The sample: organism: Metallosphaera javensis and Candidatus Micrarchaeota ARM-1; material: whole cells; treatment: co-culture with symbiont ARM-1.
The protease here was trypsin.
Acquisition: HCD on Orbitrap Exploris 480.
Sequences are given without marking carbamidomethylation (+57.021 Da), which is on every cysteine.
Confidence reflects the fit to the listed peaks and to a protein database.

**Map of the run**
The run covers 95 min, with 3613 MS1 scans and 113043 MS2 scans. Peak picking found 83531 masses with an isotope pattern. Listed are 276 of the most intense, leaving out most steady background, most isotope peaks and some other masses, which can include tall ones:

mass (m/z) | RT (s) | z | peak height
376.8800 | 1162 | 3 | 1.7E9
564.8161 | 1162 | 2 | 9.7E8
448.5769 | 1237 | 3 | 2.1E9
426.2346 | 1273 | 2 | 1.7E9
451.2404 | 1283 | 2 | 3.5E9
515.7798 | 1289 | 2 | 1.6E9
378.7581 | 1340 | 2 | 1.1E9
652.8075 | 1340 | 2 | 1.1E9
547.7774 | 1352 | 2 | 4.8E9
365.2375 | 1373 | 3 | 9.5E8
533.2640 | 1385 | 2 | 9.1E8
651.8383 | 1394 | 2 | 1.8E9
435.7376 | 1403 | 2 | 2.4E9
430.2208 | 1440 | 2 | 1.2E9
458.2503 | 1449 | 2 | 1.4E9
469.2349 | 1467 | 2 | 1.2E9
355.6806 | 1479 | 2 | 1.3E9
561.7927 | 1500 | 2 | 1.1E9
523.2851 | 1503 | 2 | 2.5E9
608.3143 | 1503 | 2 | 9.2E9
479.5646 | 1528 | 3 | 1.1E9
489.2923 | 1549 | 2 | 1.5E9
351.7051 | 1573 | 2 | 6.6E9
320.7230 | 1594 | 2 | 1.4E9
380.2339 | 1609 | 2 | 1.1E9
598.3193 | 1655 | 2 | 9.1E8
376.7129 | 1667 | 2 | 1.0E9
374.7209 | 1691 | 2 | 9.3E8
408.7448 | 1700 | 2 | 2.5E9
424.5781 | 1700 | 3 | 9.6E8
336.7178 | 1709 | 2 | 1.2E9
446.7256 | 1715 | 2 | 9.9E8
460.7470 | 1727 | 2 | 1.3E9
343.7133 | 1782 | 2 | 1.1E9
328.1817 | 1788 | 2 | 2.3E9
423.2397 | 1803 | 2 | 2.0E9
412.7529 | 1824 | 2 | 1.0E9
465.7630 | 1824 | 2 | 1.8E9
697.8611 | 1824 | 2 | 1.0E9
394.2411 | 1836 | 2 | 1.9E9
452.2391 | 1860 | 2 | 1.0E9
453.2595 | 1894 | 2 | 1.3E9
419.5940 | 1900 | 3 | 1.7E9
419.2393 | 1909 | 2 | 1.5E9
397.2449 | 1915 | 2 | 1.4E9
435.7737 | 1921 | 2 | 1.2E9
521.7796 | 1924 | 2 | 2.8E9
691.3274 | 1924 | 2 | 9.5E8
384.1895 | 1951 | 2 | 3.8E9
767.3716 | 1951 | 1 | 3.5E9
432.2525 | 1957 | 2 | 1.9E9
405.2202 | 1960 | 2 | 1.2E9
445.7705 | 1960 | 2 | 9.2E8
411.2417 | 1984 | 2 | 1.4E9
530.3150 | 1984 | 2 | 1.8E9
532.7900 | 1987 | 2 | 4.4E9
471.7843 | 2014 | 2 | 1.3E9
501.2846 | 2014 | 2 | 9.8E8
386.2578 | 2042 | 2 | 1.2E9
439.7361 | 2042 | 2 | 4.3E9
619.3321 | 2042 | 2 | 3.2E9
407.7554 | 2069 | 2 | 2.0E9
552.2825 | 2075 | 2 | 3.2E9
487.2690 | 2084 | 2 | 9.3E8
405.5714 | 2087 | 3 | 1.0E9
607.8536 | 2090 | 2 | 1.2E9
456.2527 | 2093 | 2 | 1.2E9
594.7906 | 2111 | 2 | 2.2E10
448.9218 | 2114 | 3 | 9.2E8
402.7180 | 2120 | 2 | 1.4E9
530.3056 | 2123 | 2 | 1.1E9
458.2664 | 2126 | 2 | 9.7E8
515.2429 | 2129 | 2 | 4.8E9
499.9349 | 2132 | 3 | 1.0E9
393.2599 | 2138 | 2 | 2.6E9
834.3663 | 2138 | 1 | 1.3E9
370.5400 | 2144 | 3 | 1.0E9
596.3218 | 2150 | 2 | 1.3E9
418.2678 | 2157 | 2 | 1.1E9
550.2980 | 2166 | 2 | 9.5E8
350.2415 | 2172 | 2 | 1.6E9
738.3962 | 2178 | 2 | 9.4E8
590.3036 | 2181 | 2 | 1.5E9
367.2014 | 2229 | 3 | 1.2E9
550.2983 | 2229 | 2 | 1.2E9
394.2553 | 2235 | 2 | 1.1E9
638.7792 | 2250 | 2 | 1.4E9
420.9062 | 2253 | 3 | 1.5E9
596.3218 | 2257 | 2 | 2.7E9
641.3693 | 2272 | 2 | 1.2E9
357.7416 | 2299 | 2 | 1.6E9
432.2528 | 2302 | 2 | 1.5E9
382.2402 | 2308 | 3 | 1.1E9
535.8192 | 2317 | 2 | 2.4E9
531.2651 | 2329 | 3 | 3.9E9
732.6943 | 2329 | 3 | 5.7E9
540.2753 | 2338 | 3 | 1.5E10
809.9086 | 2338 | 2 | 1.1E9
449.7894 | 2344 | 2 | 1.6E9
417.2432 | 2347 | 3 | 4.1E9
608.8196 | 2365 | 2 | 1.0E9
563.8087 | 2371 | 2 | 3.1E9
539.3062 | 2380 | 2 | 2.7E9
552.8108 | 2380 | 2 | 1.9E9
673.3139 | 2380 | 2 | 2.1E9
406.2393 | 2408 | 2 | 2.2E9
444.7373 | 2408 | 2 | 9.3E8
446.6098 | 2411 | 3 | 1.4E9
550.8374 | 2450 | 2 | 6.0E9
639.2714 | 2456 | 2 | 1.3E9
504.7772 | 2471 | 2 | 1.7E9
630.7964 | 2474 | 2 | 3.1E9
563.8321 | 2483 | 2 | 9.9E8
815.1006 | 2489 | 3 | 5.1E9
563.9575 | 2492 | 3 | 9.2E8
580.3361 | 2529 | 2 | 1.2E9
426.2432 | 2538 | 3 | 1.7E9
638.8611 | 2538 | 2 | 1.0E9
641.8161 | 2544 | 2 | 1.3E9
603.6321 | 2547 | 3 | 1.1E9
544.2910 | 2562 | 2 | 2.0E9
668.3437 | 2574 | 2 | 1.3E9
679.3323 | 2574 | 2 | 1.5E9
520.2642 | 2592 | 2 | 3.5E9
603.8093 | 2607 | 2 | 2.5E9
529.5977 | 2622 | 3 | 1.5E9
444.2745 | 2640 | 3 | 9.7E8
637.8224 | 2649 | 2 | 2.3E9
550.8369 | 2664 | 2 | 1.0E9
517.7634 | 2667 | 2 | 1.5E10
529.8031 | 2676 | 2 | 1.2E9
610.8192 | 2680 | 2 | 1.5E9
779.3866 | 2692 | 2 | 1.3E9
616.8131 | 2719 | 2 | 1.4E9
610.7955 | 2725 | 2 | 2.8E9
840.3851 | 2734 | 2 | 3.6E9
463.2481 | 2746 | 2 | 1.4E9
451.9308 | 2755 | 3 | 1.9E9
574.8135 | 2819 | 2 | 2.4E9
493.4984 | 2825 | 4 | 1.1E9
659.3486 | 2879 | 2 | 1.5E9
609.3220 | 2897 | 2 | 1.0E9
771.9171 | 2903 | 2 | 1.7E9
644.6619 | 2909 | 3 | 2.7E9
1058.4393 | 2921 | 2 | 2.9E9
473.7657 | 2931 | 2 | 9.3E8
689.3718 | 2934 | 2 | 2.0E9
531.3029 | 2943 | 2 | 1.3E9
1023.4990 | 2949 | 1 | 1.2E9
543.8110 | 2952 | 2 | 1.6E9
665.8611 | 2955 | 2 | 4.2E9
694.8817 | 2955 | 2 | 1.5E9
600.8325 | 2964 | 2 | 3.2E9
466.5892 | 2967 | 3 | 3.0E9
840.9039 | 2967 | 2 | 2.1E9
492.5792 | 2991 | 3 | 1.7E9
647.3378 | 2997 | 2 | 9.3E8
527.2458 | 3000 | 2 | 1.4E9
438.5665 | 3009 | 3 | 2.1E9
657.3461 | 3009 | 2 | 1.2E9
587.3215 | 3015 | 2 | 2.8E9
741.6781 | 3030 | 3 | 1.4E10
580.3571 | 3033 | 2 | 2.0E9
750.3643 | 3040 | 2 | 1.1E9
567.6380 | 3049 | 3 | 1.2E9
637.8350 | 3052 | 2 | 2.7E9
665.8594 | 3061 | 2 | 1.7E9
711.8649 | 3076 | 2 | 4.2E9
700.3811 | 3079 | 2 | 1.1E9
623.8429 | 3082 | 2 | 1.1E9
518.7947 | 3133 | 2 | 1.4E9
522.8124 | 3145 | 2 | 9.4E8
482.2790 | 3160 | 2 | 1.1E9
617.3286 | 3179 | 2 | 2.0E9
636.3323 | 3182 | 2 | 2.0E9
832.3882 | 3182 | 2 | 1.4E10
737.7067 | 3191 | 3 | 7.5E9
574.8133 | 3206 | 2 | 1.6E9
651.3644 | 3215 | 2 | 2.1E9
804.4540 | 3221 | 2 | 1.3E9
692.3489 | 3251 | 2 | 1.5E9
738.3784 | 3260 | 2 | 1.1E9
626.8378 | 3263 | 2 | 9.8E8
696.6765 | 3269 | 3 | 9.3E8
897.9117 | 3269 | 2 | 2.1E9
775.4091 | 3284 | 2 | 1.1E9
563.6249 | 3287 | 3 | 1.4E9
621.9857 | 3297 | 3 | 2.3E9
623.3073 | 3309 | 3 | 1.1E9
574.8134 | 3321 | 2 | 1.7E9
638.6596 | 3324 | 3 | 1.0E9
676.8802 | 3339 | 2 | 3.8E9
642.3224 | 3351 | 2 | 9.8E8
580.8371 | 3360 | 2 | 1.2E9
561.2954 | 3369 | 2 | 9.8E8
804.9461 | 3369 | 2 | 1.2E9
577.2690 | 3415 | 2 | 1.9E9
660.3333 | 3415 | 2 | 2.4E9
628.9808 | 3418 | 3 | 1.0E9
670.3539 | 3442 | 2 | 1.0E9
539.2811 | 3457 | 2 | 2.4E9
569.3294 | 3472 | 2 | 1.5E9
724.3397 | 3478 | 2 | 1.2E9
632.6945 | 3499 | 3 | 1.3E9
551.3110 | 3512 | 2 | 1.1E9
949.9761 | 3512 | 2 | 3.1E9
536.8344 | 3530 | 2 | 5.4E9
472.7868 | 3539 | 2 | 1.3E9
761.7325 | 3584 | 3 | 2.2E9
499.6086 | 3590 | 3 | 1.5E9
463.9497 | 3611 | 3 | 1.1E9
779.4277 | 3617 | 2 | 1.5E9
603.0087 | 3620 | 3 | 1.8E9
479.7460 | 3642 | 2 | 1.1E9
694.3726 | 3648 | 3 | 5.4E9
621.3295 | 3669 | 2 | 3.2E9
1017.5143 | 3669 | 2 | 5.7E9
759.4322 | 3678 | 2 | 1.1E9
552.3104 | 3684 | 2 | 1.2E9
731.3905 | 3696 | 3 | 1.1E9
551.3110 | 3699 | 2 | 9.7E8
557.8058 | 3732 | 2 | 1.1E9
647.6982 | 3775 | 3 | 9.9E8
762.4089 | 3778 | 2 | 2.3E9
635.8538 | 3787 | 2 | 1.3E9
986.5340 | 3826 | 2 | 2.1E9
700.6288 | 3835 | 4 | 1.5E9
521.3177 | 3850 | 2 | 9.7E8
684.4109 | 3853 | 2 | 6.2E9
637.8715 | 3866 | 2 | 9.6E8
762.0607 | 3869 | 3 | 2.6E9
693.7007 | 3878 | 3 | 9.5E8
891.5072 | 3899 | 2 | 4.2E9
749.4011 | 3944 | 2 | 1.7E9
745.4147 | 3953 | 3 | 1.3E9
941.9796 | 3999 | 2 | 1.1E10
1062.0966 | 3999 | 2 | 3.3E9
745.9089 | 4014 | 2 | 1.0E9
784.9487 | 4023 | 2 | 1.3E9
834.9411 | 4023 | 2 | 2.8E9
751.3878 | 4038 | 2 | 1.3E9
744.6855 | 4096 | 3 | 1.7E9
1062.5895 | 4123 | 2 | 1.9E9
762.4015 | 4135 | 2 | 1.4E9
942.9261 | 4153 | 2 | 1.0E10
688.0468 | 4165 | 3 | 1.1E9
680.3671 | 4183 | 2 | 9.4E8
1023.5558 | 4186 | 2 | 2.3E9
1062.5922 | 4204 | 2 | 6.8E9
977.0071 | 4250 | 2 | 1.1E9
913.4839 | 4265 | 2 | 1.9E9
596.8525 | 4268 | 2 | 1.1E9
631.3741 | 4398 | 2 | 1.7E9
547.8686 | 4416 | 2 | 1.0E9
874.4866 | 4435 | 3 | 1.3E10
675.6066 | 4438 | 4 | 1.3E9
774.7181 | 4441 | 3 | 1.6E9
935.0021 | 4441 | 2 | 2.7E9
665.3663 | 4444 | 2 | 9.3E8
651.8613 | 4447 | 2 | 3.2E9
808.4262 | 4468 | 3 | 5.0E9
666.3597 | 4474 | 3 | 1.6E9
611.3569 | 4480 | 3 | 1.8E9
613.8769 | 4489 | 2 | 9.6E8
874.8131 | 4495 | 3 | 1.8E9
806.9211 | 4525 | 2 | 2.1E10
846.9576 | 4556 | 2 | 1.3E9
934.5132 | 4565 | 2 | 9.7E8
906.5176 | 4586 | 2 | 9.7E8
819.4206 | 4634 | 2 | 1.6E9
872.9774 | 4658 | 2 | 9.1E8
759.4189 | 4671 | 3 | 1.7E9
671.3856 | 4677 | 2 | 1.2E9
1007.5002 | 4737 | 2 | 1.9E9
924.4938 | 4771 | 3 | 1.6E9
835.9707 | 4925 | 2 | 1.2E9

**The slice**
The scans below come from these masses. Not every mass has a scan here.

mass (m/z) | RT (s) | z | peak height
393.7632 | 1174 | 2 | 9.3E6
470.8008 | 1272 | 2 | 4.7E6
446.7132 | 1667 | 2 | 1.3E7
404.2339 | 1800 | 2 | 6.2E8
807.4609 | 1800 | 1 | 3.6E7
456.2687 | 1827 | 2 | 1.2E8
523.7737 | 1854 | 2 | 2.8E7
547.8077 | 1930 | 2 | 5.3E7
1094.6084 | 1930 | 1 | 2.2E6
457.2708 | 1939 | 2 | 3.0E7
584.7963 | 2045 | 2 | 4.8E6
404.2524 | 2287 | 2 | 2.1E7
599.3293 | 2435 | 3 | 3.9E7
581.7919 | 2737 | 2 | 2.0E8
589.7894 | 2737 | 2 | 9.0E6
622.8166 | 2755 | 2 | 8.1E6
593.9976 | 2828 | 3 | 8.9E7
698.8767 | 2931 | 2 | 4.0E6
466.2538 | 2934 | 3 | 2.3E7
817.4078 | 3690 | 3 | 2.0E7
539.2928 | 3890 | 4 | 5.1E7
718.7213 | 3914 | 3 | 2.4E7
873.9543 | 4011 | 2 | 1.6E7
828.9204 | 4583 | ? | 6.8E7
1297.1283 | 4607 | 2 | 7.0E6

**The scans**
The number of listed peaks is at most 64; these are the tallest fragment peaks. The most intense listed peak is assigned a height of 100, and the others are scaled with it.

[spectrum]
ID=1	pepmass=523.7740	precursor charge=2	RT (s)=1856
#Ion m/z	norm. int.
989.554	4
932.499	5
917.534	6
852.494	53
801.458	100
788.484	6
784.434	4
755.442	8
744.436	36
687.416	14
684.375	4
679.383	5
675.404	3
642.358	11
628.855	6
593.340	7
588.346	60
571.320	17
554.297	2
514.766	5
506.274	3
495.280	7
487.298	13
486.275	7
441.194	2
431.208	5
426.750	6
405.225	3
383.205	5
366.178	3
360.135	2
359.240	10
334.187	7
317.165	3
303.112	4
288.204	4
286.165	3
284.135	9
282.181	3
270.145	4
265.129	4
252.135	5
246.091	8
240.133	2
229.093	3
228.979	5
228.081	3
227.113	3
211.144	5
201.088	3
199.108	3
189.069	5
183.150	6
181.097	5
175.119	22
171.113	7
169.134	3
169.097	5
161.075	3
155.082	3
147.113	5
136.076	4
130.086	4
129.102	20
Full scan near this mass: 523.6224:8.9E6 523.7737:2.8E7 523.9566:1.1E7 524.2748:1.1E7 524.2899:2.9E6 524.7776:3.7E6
First choice: GGMGGVTQALR
Confidence: 0.99
Fragment matches: 175.119 -> y1, 288.204 -> y2, 359.240 -> y3, 487.298 -> y4, 588.346 -> y5, 687.416 -> y6, 744.436 -> y7, 801.458 -> y8, 932.499 -> y9, 246.091 -> b3, 303.112 -> b4, 360.135 -> b5, 571.320 -> y5-NH3, 286.165 -> y5-NH3²⁺, 784.434 -> y8-NH3, 228.081 -> b3-H2O, 441.194 -> b6-H2O, 514.766 -> precursor-H2O²⁺, 161.075 -> internal GM-CO, 189.069 -> internal GM

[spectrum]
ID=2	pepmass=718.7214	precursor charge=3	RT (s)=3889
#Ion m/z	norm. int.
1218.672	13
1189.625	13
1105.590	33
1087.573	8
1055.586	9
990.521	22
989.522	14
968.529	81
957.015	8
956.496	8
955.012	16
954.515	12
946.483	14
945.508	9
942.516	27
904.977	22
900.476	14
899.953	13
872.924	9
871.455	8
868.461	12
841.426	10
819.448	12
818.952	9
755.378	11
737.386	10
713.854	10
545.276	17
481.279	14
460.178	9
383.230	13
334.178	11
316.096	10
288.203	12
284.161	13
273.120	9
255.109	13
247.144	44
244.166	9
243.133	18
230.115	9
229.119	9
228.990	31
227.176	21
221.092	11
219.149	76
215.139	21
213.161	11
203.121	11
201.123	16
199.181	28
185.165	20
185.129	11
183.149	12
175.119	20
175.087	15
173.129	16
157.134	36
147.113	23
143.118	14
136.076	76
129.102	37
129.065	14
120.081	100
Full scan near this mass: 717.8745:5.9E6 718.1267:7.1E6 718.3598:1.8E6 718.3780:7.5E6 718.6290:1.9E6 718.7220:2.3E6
First choice: VFVGGTFDIIHPGHIEFLR
Confidence: 0.90
Fragment matches: 175.119 -> y1, 288.203 -> y2, 968.529 -> y8, 1105.590 -> y9, 1218.672 -> y10, 904.977 -> y16²⁺, 954.515 -> y17²⁺, 247.144 -> b2, 990.521 -> b18²⁺, 1087.573 -> y9-H2O, 945.508 -> y17-H2O²⁺, 219.149 -> a2, 120.081 -> Imm-F, 955.012 -> y17²⁺ iso1

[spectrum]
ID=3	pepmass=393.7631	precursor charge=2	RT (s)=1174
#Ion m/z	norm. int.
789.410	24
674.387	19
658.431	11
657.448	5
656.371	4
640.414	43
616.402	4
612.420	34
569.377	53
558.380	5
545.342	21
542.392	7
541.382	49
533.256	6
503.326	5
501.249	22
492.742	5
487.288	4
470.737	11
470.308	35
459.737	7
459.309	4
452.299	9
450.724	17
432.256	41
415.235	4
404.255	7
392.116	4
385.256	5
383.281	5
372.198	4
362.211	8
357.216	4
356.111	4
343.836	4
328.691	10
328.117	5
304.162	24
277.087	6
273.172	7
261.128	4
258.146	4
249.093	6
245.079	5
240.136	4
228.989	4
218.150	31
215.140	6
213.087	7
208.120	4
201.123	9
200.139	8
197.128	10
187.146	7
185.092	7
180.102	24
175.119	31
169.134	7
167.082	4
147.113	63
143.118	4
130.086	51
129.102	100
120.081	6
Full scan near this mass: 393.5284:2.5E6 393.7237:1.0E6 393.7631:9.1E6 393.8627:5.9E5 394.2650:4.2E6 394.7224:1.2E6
First choice: RIISVAK
Confidence: 0.95
Fragment matches: 147.113 -> y1, 218.150 -> y2, 404.255 -> y4, 383.281 -> b3, 470.308 -> b4, 569.377 -> b5, 640.414 -> b6, 129.102 -> y1-H2O, 130.086 -> y1-NH3, 200.139 -> y2-H2O, 201.123 -> y2-NH3, 452.299 -> b4-H2O, 541.382 -> a5, 612.420 -> a6, 240.136 -> internal SVA-H2O, 258.146 -> internal SVA

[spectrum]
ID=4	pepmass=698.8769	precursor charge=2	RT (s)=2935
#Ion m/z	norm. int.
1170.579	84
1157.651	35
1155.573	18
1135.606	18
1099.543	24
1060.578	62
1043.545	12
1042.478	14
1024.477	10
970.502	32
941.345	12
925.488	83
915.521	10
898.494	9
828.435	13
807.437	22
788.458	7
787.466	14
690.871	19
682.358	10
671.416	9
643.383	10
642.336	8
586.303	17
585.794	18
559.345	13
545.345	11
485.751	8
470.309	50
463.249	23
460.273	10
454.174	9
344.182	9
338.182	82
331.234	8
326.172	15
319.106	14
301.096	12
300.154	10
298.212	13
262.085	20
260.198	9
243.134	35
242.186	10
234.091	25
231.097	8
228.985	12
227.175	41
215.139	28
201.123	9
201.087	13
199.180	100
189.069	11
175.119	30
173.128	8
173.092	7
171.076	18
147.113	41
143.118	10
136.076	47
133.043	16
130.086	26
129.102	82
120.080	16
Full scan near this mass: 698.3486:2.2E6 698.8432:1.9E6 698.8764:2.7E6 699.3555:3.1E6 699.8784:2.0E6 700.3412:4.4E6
First choice: LIAEYFDRLEK
Confidence: 0.95
Fragment matches: 147.113 -> y1, 545.345 -> y4, 807.437 -> y6, 970.502 -> y7, 485.751 -> y7²⁺, 1099.543 -> y8, 1170.579 -> y9, 585.794 -> y9²⁺, 642.336 -> y10²⁺, 227.175 -> b2, 298.212 -> b3, 129.102 -> y1-H2O, 130.086 -> y1-NH3, 199.180 -> a2, 120.080 -> Imm-F, 136.076 -> Imm-Y

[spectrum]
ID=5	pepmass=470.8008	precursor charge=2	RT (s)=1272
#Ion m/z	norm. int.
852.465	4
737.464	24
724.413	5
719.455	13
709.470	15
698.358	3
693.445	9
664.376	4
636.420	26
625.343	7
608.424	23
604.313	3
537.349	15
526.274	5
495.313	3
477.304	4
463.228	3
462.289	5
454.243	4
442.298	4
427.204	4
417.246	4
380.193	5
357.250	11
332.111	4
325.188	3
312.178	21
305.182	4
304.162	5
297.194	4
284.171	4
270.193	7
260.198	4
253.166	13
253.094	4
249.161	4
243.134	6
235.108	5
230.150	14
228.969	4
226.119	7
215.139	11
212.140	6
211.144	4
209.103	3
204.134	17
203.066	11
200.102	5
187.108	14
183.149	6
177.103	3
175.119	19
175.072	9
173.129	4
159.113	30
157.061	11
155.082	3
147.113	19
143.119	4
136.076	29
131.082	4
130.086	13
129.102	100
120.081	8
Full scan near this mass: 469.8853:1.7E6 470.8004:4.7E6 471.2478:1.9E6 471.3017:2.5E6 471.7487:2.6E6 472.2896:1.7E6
First choice: LRPIGVTKG
Confidence: 0.95
Fragment matches: 204.134 -> y2, 305.182 -> y3, 270.193 -> b2, 537.349 -> b5, 636.420 -> b6, 737.464 -> b7, 187.108 -> y2-NH3, 253.166 -> b2-NH3, 719.455 -> b7-H2O, 608.424 -> a6, 709.470 -> a7, 462.289 -> precursor-NH3²⁺

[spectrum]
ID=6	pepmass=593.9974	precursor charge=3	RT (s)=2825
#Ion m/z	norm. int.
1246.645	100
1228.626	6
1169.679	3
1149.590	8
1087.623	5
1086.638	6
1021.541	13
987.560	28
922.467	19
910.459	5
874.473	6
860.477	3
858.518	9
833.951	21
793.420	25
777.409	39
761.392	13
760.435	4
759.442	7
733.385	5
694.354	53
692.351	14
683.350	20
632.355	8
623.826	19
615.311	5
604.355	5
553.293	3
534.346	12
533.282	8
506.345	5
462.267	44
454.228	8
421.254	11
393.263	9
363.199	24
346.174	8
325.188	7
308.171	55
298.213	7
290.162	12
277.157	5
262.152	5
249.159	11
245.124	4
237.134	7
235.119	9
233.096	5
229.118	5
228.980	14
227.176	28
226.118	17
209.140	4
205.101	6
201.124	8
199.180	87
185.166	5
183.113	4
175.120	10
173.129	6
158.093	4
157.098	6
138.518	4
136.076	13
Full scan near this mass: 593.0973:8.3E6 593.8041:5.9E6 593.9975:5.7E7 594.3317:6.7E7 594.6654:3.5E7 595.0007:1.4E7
First choice: LLAVHPQVEVTMVTSR
Confidence: 0.99
Fragment matches: 175.120 -> y1, 262.152 -> y2, 363.199 -> y3, 462.267 -> y4, 694.354 -> y6, 793.420 -> y7, 922.467 -> y8, 1021.541 -> y9, 1149.590 -> y10, 1246.645 -> y11, 623.826 -> y11²⁺, 692.351 -> y12²⁺, 777.409 -> y14²⁺, 833.951 -> y15²⁺, 227.176 -> b2, 298.213 -> b3, 534.346 -> b5, 759.442 -> b7, 858.518 -> b8, 987.560 -> b9, 1086.638 -> b10, 158.093 -> y1-NH3, 245.124 -> y2-NH3, 346.174 -> y3-NH3, 1228.626 -> y11-H2O, 615.311 -> y11-NH3²⁺, 683.350 -> y12-H2O²⁺, 733.385 -> y13-NH3²⁺, 421.254 -> b8-NH3²⁺, 1169.679 -> b11-H2O, 199.180 -> a2, 506.345 -> a5, 173.129 -> internal VT-CO, 183.113 -> internal VT-H2O, 201.124 -> internal VT, 205.101 -> internal TM-CO, 209.140 -> internal VH-CO, 226.118 -> internal PQ, 229.118 -> internal VE, 233.096 -> internal TM, 235.119 -> internal HP, 237.134 -> internal VH, 308.171 -> internal AVH, 325.188 -> internal PQV, 454.228 -> internal PQVE

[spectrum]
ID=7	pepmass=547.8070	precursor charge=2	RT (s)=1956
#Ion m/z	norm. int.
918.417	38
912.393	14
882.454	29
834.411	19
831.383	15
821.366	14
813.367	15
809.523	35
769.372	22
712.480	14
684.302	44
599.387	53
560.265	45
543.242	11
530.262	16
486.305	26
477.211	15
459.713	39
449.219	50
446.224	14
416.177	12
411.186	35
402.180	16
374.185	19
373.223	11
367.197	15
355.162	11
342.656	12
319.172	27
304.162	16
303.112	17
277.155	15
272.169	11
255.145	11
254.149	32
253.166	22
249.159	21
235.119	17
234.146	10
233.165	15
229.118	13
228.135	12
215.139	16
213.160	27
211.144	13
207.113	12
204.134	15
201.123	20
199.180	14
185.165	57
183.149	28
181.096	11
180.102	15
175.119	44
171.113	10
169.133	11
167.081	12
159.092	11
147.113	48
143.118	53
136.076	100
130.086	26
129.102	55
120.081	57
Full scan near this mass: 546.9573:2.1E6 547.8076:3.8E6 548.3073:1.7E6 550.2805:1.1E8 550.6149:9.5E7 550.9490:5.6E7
First choice: VIITEATYGK
Confidence: 0.99
Fragment matches: 147.113 -> y1, 204.134 -> y2, 367.197 -> y3, 769.372 -> y7, 882.454 -> y8, 213.160 -> b2, 129.102 -> y1-H2O, 130.086 -> y1-NH3, 185.165 -> a2, 136.076 -> Imm-Y

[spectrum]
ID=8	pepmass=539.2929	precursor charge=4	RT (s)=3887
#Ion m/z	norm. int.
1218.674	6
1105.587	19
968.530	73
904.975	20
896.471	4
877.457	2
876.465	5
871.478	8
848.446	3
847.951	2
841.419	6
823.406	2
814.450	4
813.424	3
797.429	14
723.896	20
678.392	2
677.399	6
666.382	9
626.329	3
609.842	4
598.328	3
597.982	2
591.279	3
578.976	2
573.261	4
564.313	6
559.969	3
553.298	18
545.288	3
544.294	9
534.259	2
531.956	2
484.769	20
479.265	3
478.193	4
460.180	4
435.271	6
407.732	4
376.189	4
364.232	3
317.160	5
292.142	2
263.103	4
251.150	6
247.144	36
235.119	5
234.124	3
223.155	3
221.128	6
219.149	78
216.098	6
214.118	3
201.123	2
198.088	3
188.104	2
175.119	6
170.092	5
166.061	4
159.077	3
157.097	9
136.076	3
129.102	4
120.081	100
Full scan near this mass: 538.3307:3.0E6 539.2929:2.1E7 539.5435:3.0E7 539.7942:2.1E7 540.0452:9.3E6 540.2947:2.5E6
Same neutral mass as scan 2, at another charge and at about the same time. Shared peaks include that scan's b2, y1, y8, y9, y10 and y16²⁺.
First choice: VFVGGTFDIIHPGHIEFLR
Confidence: 0.99
Fragment matches: 175.119 -> y1, 435.271 -> y3, 564.313 -> y4, 677.399 -> y5, 814.450 -> y6, 407.732 -> y6²⁺, 871.478 -> y7, 968.530 -> y8, 484.769 -> y8²⁺, 1105.587 -> y9, 553.298 -> y9²⁺, 1218.674 -> y10, 609.842 -> y10²⁺, 666.382 -> y11²⁺, 723.896 -> y12²⁺, 797.429 -> y13²⁺, 531.956 -> y13³⁺, 847.951 -> y14²⁺, 876.465 -> y15²⁺, 904.975 -> y16²⁺, 247.144 -> b2, 823.406 -> b8, 544.294 -> y9-H2O²⁺, 219.149 -> a2, 129.102 -> internal VG-CO, 157.097 -> internal VG, 159.077 -> internal GT, 198.088 -> internal GGT-H2O, 214.118 -> internal VGG, 216.098 -> internal GGT, 223.155 -> internal IH-CO, 235.119 -> internal HP, 251.150 -> internal IH, 263.103 -> internal FD, 292.142 -> internal HPG, 364.232 -> internal IIH, 376.189 -> internal FDI, 120.081 -> Imm-F, 848.446 -> y14²⁺ iso1

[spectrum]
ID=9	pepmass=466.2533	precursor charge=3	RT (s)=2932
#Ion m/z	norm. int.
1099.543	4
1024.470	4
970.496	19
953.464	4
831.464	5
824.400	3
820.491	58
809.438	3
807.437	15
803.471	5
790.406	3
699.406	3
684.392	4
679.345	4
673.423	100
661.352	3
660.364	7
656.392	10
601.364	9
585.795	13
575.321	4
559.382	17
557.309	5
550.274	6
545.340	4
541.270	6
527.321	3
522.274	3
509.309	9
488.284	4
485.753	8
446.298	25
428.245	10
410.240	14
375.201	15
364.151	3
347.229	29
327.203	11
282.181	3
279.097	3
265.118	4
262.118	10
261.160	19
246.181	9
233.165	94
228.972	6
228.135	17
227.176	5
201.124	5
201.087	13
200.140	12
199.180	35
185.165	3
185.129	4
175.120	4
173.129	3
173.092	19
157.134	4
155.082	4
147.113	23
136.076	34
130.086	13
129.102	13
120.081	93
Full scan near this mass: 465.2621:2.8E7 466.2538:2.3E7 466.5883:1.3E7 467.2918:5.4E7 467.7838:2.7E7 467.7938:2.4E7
Same neutral mass as scan 4, in a different charge state and at about the same time. Shared peaks include scan 4's b2, y1, y4, y6, y7, y7²⁺, y8 and y9²⁺.
First choice: LIAEYFDRLEK
Confidence: 0.99
Fragment matches: 147.113 -> y1, 545.340 -> y4, 660.364 -> y5, 807.437 -> y6, 970.496 -> y7, 485.753 -> y7²⁺, 1099.543 -> y8, 550.274 -> y8²⁺, 585.795 -> y9²⁺, 227.176 -> b2, 129.102 -> y1-H2O, 130.086 -> y1-NH3, 790.406 -> y6-NH3, 953.464 -> y7-NH3, 541.270 -> y8-H2O²⁺, 199.180 -> a2, 364.151 -> internal AEY, 120.081 -> Imm-F, 136.076 -> Imm-Y

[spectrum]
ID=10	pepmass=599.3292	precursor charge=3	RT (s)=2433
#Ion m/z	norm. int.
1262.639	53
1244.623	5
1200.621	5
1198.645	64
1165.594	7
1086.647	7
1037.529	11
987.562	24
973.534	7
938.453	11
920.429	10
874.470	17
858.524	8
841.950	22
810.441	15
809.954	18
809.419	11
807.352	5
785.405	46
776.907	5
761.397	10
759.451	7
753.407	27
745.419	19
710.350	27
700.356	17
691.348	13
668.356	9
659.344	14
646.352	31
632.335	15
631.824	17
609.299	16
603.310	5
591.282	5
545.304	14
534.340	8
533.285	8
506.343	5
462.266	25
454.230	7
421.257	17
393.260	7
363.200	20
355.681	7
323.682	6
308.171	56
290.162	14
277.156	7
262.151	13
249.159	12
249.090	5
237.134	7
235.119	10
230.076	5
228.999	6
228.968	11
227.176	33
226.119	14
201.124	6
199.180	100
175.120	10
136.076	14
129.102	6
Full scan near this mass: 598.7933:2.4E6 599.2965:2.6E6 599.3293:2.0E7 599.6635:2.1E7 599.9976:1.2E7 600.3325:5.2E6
Compared with scan 6, the neutral mass is about 16.00 Da heavier. Recurring here: scan 6's b5, b7, b8, b9, y1, y2, y3 and y4. Shifted by that mass: scan 6's y6 to 710.350, y7 to 809.419, y8 to 938.453, y9 to 1037.529, y10 to 1165.594.
First choice: LLAVHPQVEVTM(ox)VTSR
Confidence: 0.99
Fragment matches: 175.120 -> y1, 262.151 -> y2, 363.200 -> y3, 462.266 -> y4, 609.299 -> y5, 710.350 -> y6, 355.681 -> y6²⁺, 809.419 -> y7, 938.453 -> y8, 1037.529 -> y9, 1165.594 -> y10, 1262.639 -> y11, 631.824 -> y11²⁺, 700.356 -> y12²⁺, 785.405 -> y14²⁺, 841.950 -> y15²⁺, 227.176 -> b2, 534.340 -> b5, 759.451 -> b7, 858.524 -> b8, 987.562 -> b9, 545.304 -> y5-CH4SO, 646.352 -> y6-CH4SO, 323.682 -> y6-CH4SO²⁺, 745.419 -> y7-CH4SO, 973.534 -> y9-CH4SO, 1198.645 -> y11-CH4SO, 1244.623 -> y11-H2O, 668.356 -> y12-CH4SO²⁺, 691.348 -> y12-H2O²⁺, 753.407 -> y14-CH4SO²⁺, 809.954 -> y15-CH4SO²⁺, 659.344 -> b12-NH3²⁺, 199.180 -> a2, 506.343 -> a5, 201.124 -> internal VT, 226.119 -> internal PQ, 235.119 -> internal HP, 237.134 -> internal VH, 249.090 -> internal TM(ox), 308.171 -> internal AVH, 421.257 -> internal LAVH, 454.230 -> internal PQVE

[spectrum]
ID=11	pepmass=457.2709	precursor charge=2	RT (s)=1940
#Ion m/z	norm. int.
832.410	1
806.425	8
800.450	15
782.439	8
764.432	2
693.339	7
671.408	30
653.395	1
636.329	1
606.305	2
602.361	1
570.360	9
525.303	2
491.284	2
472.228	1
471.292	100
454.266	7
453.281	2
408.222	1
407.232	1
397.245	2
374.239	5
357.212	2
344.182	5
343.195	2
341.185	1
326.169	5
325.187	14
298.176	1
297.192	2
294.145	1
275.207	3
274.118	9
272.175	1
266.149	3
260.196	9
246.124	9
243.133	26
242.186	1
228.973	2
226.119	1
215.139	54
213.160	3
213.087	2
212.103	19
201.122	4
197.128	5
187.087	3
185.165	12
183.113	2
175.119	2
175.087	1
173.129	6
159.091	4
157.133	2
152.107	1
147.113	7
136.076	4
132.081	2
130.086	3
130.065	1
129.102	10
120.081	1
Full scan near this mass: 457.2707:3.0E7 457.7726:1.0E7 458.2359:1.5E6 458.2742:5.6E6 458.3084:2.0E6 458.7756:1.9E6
First choice: LETVPNLK
Confidence: 0.99
Fragment matches: 147.113 -> y1, 260.196 -> y2, 374.239 -> y3, 471.292 -> y4, 570.360 -> y5, 671.408 -> y6, 800.450 -> y7, 243.133 -> b2, 344.182 -> b3, 129.102 -> y1-H2O, 130.086 -> y1-NH3, 242.186 -> y2-H2O, 357.212 -> y3-NH3, 453.281 -> y4-H2O, 454.266 -> y4-NH3, 653.395 -> y6-H2O, 782.439 -> y7-H2O, 326.169 -> b3-H2O, 636.329 -> b6-H2O, 215.139 -> a2, 173.129 -> internal TV-CO, 183.113 -> internal TV-H2O, 197.128 -> internal VP, 201.122 -> internal TV, 212.103 -> internal PN, 298.176 -> internal TVP, 325.187 -> internal PNL

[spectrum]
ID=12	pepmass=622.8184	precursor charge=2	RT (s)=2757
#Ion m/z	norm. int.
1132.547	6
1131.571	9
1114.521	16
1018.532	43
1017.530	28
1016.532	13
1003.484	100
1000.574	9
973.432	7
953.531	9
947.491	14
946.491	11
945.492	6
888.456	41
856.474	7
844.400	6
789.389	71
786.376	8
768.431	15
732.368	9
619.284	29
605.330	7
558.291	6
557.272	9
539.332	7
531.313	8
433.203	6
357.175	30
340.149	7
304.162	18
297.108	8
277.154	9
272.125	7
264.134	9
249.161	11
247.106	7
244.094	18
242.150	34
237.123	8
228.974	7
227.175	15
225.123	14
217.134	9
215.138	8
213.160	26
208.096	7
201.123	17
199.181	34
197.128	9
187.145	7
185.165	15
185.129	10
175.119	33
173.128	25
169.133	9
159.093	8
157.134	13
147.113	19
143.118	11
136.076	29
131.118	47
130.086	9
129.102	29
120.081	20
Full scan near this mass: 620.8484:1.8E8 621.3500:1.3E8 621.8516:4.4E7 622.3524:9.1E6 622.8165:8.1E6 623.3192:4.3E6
First choice: LQDVGIWEER
Confidence: 0.99
Fragment matches: 175.119 -> y1, 304.162 -> y2, 433.203 -> y3, 619.284 -> y4, 732.368 -> y5, 789.389 -> y6, 888.456 -> y7, 1003.484 -> y8, 242.150 -> b2, 357.175 -> b3, 1114.521 -> y9-NH3, 557.272 -> y9-H2O²⁺, 225.123 -> b2-NH3, 340.149 -> b3-NH3, 272.125 -> internal DVG, 159.093 -> Imm-W

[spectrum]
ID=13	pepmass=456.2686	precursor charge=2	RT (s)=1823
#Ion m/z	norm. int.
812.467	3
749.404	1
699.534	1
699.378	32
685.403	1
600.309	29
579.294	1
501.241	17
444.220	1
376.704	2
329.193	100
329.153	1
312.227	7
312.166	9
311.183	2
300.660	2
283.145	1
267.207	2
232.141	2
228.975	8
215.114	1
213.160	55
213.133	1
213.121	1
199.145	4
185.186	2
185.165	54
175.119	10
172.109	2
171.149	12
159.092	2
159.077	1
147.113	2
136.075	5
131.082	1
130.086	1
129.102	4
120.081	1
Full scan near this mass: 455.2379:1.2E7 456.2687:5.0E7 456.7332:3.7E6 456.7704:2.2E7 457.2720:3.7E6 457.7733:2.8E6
First choice: VLVVGDPGR
Confidence: 0.99
Fragment matches: 175.119 -> y1, 232.141 -> y2, 329.193 -> y3, 444.220 -> y4, 501.241 -> y5, 600.309 -> y6, 300.660 -> y6²⁺, 699.378 -> y7, 812.467 -> y8, 213.160 -> b2, 312.227 -> b3, 215.114 -> y2-NH3, 311.183 -> y3-H2O, 312.166 -> y3-NH3, 185.165 -> a2, 171.149 -> internal VV-CO, 199.145 -> internal VV

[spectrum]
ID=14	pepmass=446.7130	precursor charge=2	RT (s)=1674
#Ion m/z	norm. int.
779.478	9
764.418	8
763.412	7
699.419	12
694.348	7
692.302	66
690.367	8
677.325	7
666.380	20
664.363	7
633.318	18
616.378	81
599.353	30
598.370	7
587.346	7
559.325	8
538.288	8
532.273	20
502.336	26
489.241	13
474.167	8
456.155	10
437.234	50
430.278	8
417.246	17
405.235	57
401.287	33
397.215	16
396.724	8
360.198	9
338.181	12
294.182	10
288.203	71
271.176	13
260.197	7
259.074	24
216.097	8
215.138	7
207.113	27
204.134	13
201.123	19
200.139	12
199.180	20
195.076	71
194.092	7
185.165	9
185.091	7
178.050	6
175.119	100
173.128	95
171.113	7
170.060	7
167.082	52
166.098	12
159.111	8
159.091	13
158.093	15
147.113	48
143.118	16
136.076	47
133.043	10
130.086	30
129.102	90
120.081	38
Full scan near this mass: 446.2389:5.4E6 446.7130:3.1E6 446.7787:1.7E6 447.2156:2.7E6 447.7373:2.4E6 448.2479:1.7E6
First choice: SICDEIR
Confidence: 0.95
Fragment matches: 175.119 -> y1, 288.203 -> y2, 417.246 -> y3, 532.273 -> y4, 692.302 -> y5, 201.123 -> b2, 158.093 -> y1-NH3, 271.176 -> y2-NH3, 173.128 -> a2, 133.043 -> Imm-C(cam)

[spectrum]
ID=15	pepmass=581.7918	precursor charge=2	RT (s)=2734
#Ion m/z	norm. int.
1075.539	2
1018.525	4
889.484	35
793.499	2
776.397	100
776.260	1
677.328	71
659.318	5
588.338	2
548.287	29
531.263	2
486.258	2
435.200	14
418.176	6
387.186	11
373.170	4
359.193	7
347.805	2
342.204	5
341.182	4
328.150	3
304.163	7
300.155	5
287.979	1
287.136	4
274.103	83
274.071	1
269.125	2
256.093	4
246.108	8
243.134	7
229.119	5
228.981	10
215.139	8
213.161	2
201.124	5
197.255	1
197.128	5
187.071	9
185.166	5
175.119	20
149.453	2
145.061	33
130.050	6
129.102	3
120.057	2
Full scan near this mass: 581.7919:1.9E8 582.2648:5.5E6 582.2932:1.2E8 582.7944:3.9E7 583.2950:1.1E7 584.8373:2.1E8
First choice: SGEIVEIMER
Confidence: 0.99
Fragment matches: 175.119 -> y1, 304.163 -> y2, 435.200 -> y3, 548.287 -> y4, 677.328 -> y5, 776.397 -> y6, 889.484 -> y7, 1018.525 -> y8, 1075.539 -> y9, 145.061 -> b2, 274.103 -> b3, 387.186 -> b4, 486.258 -> b5, 287.136 -> y2-NH3, 418.176 -> y3-NH3, 531.263 -> y4-NH3, 659.318 -> y5-H2O, 256.093 -> b3-H2O, 246.108 -> a3, 359.193 -> a4, 185.166 -> internal IV-CO, 187.071 -> internal GE, 201.124 -> internal VE-CO, 213.161 -> internal IV, 215.139 -> internal EI-CO, 229.119 -> internal VE, 243.134 -> internal EI, 300.155 -> internal GEI, 342.204 -> internal EIV

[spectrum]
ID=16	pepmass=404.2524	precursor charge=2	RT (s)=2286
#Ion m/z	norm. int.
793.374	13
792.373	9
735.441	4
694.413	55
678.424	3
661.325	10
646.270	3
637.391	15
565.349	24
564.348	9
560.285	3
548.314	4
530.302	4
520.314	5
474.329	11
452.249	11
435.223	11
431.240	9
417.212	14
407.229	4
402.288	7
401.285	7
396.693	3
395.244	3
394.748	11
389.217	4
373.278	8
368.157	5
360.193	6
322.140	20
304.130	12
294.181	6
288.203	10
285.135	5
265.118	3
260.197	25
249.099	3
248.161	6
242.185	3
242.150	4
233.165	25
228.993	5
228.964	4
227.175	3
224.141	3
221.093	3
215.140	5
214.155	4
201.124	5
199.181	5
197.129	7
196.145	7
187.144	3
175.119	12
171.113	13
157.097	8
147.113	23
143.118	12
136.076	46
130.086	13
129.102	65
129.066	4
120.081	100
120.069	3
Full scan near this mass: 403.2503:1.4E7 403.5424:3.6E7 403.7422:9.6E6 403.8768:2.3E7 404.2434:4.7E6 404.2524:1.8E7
First choice: LGYTILK
Confidence: 0.99
Fragment matches: 147.113 -> y1, 260.197 -> y2, 373.278 -> y3, 474.329 -> y4, 637.391 -> y5, 694.413 -> y6, 171.113 -> b2, 435.223 -> b4, 548.314 -> b5, 129.102 -> y1-H2O, 130.086 -> y1-NH3, 242.185 -> y2-H2O, 417.212 -> b4-H2O, 530.302 -> b5-H2O, 143.118 -> a2, 407.229 -> a4, 520.314 -> a5, 395.244 -> precursor-H2O²⁺, 304.130 -> internal GYT-H2O, 322.140 -> internal GYT, 136.076 -> Imm-Y

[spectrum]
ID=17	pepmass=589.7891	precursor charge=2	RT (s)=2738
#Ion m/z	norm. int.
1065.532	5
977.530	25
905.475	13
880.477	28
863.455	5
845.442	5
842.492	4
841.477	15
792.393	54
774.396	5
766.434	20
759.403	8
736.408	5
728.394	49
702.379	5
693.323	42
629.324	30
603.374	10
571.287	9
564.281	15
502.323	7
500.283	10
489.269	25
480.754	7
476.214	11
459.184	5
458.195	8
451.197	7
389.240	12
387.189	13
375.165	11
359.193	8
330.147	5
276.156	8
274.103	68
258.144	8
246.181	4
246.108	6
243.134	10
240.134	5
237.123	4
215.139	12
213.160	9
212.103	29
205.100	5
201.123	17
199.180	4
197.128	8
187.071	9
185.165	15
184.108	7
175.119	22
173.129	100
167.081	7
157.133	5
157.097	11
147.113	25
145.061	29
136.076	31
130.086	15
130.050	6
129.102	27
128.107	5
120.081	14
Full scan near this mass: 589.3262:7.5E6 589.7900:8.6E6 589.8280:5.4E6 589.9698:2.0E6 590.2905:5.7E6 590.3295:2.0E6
Relative to scan 15, this peptide measures about 15.99 Da heavier. The peaks in common include scan 15's b2, b3, b4 and y1. Shifted by that mass: that scan's y3 to 451.197, y4 to 564.281, y5 to 693.323, y6 to 792.393, y7 to 905.475.
First choice: SGEIVEIM(ox)ER
Confidence: 0.99
Fragment matches: 175.119 -> y1, 451.197 -> y3, 564.281 -> y4, 693.323 -> y5, 792.393 -> y6, 905.475 -> y7, 145.061 -> b2, 274.103 -> b3, 387.189 -> b4, 500.283 -> y4-CH4SO, 629.324 -> y5-CH4SO, 728.394 -> y6-CH4SO, 841.477 -> y7-CH4SO, 246.108 -> a3, 359.193 -> a4

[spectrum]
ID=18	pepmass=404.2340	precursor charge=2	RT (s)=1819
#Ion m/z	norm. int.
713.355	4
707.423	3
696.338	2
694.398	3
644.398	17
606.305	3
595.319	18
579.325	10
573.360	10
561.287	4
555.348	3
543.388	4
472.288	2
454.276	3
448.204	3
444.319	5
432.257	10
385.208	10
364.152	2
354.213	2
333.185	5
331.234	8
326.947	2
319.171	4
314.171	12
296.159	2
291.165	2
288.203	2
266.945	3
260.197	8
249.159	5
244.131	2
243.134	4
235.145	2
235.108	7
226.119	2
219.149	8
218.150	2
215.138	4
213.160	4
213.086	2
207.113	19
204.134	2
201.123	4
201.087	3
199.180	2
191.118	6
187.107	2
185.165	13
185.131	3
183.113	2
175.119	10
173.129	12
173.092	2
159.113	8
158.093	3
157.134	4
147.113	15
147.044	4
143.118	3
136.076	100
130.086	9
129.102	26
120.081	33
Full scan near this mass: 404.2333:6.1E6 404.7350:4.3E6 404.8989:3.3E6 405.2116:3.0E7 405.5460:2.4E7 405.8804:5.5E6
First choice: AYELALK
Confidence: 0.90
Fragment matches: 147.113 -> y1, 260.197 -> y2, 331.234 -> y3, 444.319 -> y4, 573.360 -> y5, 235.108 -> b2, 364.152 -> b3, 129.102 -> y1-H2O, 130.086 -> y1-NH3, 555.348 -> y5-H2O, 207.113 -> a2, 296.159 -> internal ELA-H2O, 314.171 -> internal ELA, 136.076 -> Imm-Y

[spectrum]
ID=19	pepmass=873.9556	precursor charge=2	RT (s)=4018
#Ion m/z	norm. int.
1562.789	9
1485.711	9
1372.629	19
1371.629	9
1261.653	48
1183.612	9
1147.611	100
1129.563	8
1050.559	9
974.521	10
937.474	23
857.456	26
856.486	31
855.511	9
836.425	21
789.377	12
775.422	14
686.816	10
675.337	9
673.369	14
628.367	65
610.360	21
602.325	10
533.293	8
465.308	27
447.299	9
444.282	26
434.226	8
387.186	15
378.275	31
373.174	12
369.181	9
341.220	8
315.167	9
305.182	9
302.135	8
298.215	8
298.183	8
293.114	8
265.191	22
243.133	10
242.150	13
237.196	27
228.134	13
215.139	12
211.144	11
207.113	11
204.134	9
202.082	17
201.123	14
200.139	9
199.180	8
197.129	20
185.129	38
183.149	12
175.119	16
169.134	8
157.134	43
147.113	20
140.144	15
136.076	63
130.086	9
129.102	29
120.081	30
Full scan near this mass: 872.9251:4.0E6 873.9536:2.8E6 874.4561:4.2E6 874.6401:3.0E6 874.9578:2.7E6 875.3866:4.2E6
First choice: AISDVNPLTYAAELNR
Confidence: 0.99
Fragment matches: 175.119 -> y1, 602.325 -> y5, 673.369 -> y6, 836.425 -> y7, 937.474 -> y8, 1050.559 -> y9, 1147.611 -> y10, 1261.653 -> y11, 1562.789 -> y14, 185.129 -> b2, 387.186 -> b4, 369.181 -> b4-H2O, 157.134 -> a2, 302.135 -> internal SDV, 136.076 -> Imm-Y

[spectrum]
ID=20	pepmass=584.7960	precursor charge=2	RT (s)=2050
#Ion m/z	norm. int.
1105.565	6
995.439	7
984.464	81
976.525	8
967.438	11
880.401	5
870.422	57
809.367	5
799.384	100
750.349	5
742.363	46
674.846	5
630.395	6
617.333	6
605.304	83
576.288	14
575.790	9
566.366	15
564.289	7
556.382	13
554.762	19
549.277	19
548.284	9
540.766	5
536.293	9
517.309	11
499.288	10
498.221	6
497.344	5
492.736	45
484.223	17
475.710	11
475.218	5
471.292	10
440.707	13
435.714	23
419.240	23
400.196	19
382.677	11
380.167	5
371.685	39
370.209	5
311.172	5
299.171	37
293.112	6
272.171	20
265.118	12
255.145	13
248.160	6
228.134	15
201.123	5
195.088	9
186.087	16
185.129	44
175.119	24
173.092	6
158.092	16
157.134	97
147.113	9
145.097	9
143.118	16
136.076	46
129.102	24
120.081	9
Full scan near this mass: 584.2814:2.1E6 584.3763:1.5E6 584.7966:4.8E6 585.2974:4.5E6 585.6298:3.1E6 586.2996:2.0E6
First choice: ALNAGHGEFPR
Confidence: 0.99
Fragment matches: 175.119 -> y1, 272.171 -> y2, 419.240 -> y3, 548.284 -> y4, 605.304 -> y5, 742.363 -> y6, 371.685 -> y6²⁺, 799.384 -> y7, 400.196 -> y7²⁺, 870.422 -> y8, 435.714 -> y8²⁺, 984.464 -> y9, 492.736 -> y9²⁺, 549.277 -> y10²⁺, 185.129 -> b2, 299.171 -> b3, 370.209 -> b4, 564.289 -> b6, 750.349 -> b8, 158.092 -> y1-NH3, 255.145 -> y2-NH3, 967.438 -> y9-NH3, 484.223 -> y9-NH3²⁺, 540.766 -> y10-NH3²⁺, 880.401 -> b9-NH3, 157.134 -> a2, 536.293 -> a6, 575.790 -> precursor-H2O²⁺, 576.288 -> precursor-NH3²⁺, 186.087 -> internal NA, 195.088 -> internal GH, 228.134 -> internal LN, 380.167 -> internal NAGH, 120.081 -> Imm-F

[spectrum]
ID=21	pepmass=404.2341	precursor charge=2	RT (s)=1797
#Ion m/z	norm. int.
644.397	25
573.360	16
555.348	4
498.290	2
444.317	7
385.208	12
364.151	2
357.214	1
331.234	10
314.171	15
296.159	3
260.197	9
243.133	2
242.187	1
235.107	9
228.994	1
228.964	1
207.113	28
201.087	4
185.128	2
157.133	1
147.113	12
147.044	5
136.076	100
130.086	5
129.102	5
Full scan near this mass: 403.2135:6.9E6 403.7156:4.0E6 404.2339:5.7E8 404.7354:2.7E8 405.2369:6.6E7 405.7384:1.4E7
Same precursor as scan 18 and at about the same time. Recurring here: that scan's b2, b3, y1, y2, y3, y4 and y5.
First choice: AYELALK
Confidence: 0.98
Fragment matches: 147.113 -> y1, 260.197 -> y2, 331.234 -> y3, 444.317 -> y4, 573.360 -> y5, 235.107 -> b2, 364.151 -> b3, 129.102 -> y1-H2O, 130.086 -> y1-NH3, 242.187 -> y2-H2O, 555.348 -> y5-H2O, 207.113 -> a2, 157.133 -> internal LA-CO, 185.128 -> internal LA, 243.133 -> internal EL, 296.159 -> internal ELA-H2O, 314.171 -> internal ELA, 136.076 -> Imm-Y

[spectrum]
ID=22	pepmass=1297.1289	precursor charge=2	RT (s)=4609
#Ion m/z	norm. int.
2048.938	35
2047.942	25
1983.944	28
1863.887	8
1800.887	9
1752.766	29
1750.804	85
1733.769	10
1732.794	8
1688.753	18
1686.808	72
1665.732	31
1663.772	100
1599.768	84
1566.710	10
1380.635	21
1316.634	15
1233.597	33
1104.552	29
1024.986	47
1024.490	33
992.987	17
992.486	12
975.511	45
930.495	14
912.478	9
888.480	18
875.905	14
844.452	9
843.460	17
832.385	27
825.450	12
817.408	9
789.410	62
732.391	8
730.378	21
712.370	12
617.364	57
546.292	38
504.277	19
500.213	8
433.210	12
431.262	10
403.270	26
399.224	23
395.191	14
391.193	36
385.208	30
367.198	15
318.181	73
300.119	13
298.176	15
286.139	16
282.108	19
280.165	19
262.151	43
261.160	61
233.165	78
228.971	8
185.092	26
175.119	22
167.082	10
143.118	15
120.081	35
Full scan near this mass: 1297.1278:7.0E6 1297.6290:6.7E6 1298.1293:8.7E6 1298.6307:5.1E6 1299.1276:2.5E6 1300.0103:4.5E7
First choice: FLGIDPSISPWMEESVGELIESR with an M+2 precursor
Confidence: 0.90
Fragment matches: 175.119 -> y1, 262.151 -> y2, 391.193 -> y3, 504.277 -> y4, 617.364 -> y5, 261.160 -> b2, 318.181 -> b3, 431.262 -> b4, 546.292 -> b5, 730.378 -> b7, 843.460 -> b8, 930.495 -> b9, 712.370 -> b7-H2O, 825.450 -> b8-H2O, 912.478 -> b9-H2O, 233.165 -> a2, 403.270 -> a4, 280.165 -> internal PSI-H2O, 282.108 -> internal DPS-H2O, 286.139 -> internal GID, 298.176 -> internal PSI, 300.119 -> internal DPS, 385.208 -> internal PSIS, 399.224 -> internal LGID, 120.081 -> Imm-F

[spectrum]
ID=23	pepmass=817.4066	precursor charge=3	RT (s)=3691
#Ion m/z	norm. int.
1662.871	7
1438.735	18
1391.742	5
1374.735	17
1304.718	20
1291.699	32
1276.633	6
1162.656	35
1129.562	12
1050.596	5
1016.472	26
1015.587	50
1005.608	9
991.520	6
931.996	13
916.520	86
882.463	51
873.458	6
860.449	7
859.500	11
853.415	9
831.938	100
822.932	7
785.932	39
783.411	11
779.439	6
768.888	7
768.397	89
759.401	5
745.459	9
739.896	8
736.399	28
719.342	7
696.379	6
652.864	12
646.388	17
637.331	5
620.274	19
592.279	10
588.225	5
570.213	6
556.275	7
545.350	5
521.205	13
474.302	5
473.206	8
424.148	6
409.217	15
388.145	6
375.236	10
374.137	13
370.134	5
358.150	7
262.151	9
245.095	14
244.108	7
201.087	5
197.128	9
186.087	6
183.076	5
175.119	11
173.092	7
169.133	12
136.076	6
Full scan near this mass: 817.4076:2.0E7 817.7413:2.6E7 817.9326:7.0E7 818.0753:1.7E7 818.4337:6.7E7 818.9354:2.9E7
First choice: EASDGQVTPSSSPSDLLK(me)LDFSR
Confidence: 0.85
Alternative assignments: none of these, 0.15
Fragment matches: 175.119 -> y1, 262.151 -> y2, 409.217 -> y3, 637.331 -> y5, 779.439 -> y6, 1005.608 -> y8, 1304.718 -> y11, 652.864 -> y11²⁺, 1391.742 -> y12, 696.379 -> y12²⁺, 739.896 -> y13²⁺, 783.411 -> y14²⁺, 1662.871 -> y15, 831.938 -> y15²⁺, 882.463 -> y16²⁺, 931.996 -> y17²⁺, 201.087 -> b2, 588.225 -> b6, 1374.735 -> y12-NH3, 822.932 -> y15-H2O²⁺, 873.458 -> y16-H2O²⁺, 183.076 -> b2-H2O, 570.213 -> b6-H2O, 173.092 -> a2, 388.145 -> internal SDGQ

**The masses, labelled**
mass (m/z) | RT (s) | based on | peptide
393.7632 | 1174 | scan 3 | RIISVAK
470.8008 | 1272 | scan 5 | LRPIGVTKG
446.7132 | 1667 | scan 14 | SICDEIR
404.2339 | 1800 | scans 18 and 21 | AYELALK
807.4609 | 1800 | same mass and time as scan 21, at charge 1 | AYELALK
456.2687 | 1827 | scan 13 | VLVVGDPGR
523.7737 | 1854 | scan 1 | GGMGGVTQALR
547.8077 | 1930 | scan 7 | VIITEATYGK
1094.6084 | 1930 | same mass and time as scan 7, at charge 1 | VIITEATYGK
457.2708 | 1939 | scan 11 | LETVPNLK
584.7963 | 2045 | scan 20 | ALNAGHGEFPR
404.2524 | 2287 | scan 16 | LGYTILK
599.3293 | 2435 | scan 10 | LLAVHPQVEVTM(ox)VTSR
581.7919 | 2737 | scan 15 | SGEIVEIMER
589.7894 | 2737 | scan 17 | SGEIVEIM(ox)ER
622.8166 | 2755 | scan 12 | LQDVGIWEER
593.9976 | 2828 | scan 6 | LLAVHPQVEVTMVTSR
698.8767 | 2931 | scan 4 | LIAEYFDRLEK
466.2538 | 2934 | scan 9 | LIAEYFDRLEK
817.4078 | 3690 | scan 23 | EASDGQVTPSSSPSDLLK(me)LDFSR
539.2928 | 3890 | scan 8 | VFVGGTFDIIHPGHIEFLR
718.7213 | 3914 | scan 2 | VFVGGTFDIIHPGHIEFLR
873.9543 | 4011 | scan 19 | AISDVNPLTYAAELNR
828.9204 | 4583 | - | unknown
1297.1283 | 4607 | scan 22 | FLGIDPSISPWMEESVGELIESR with an M+2 precursor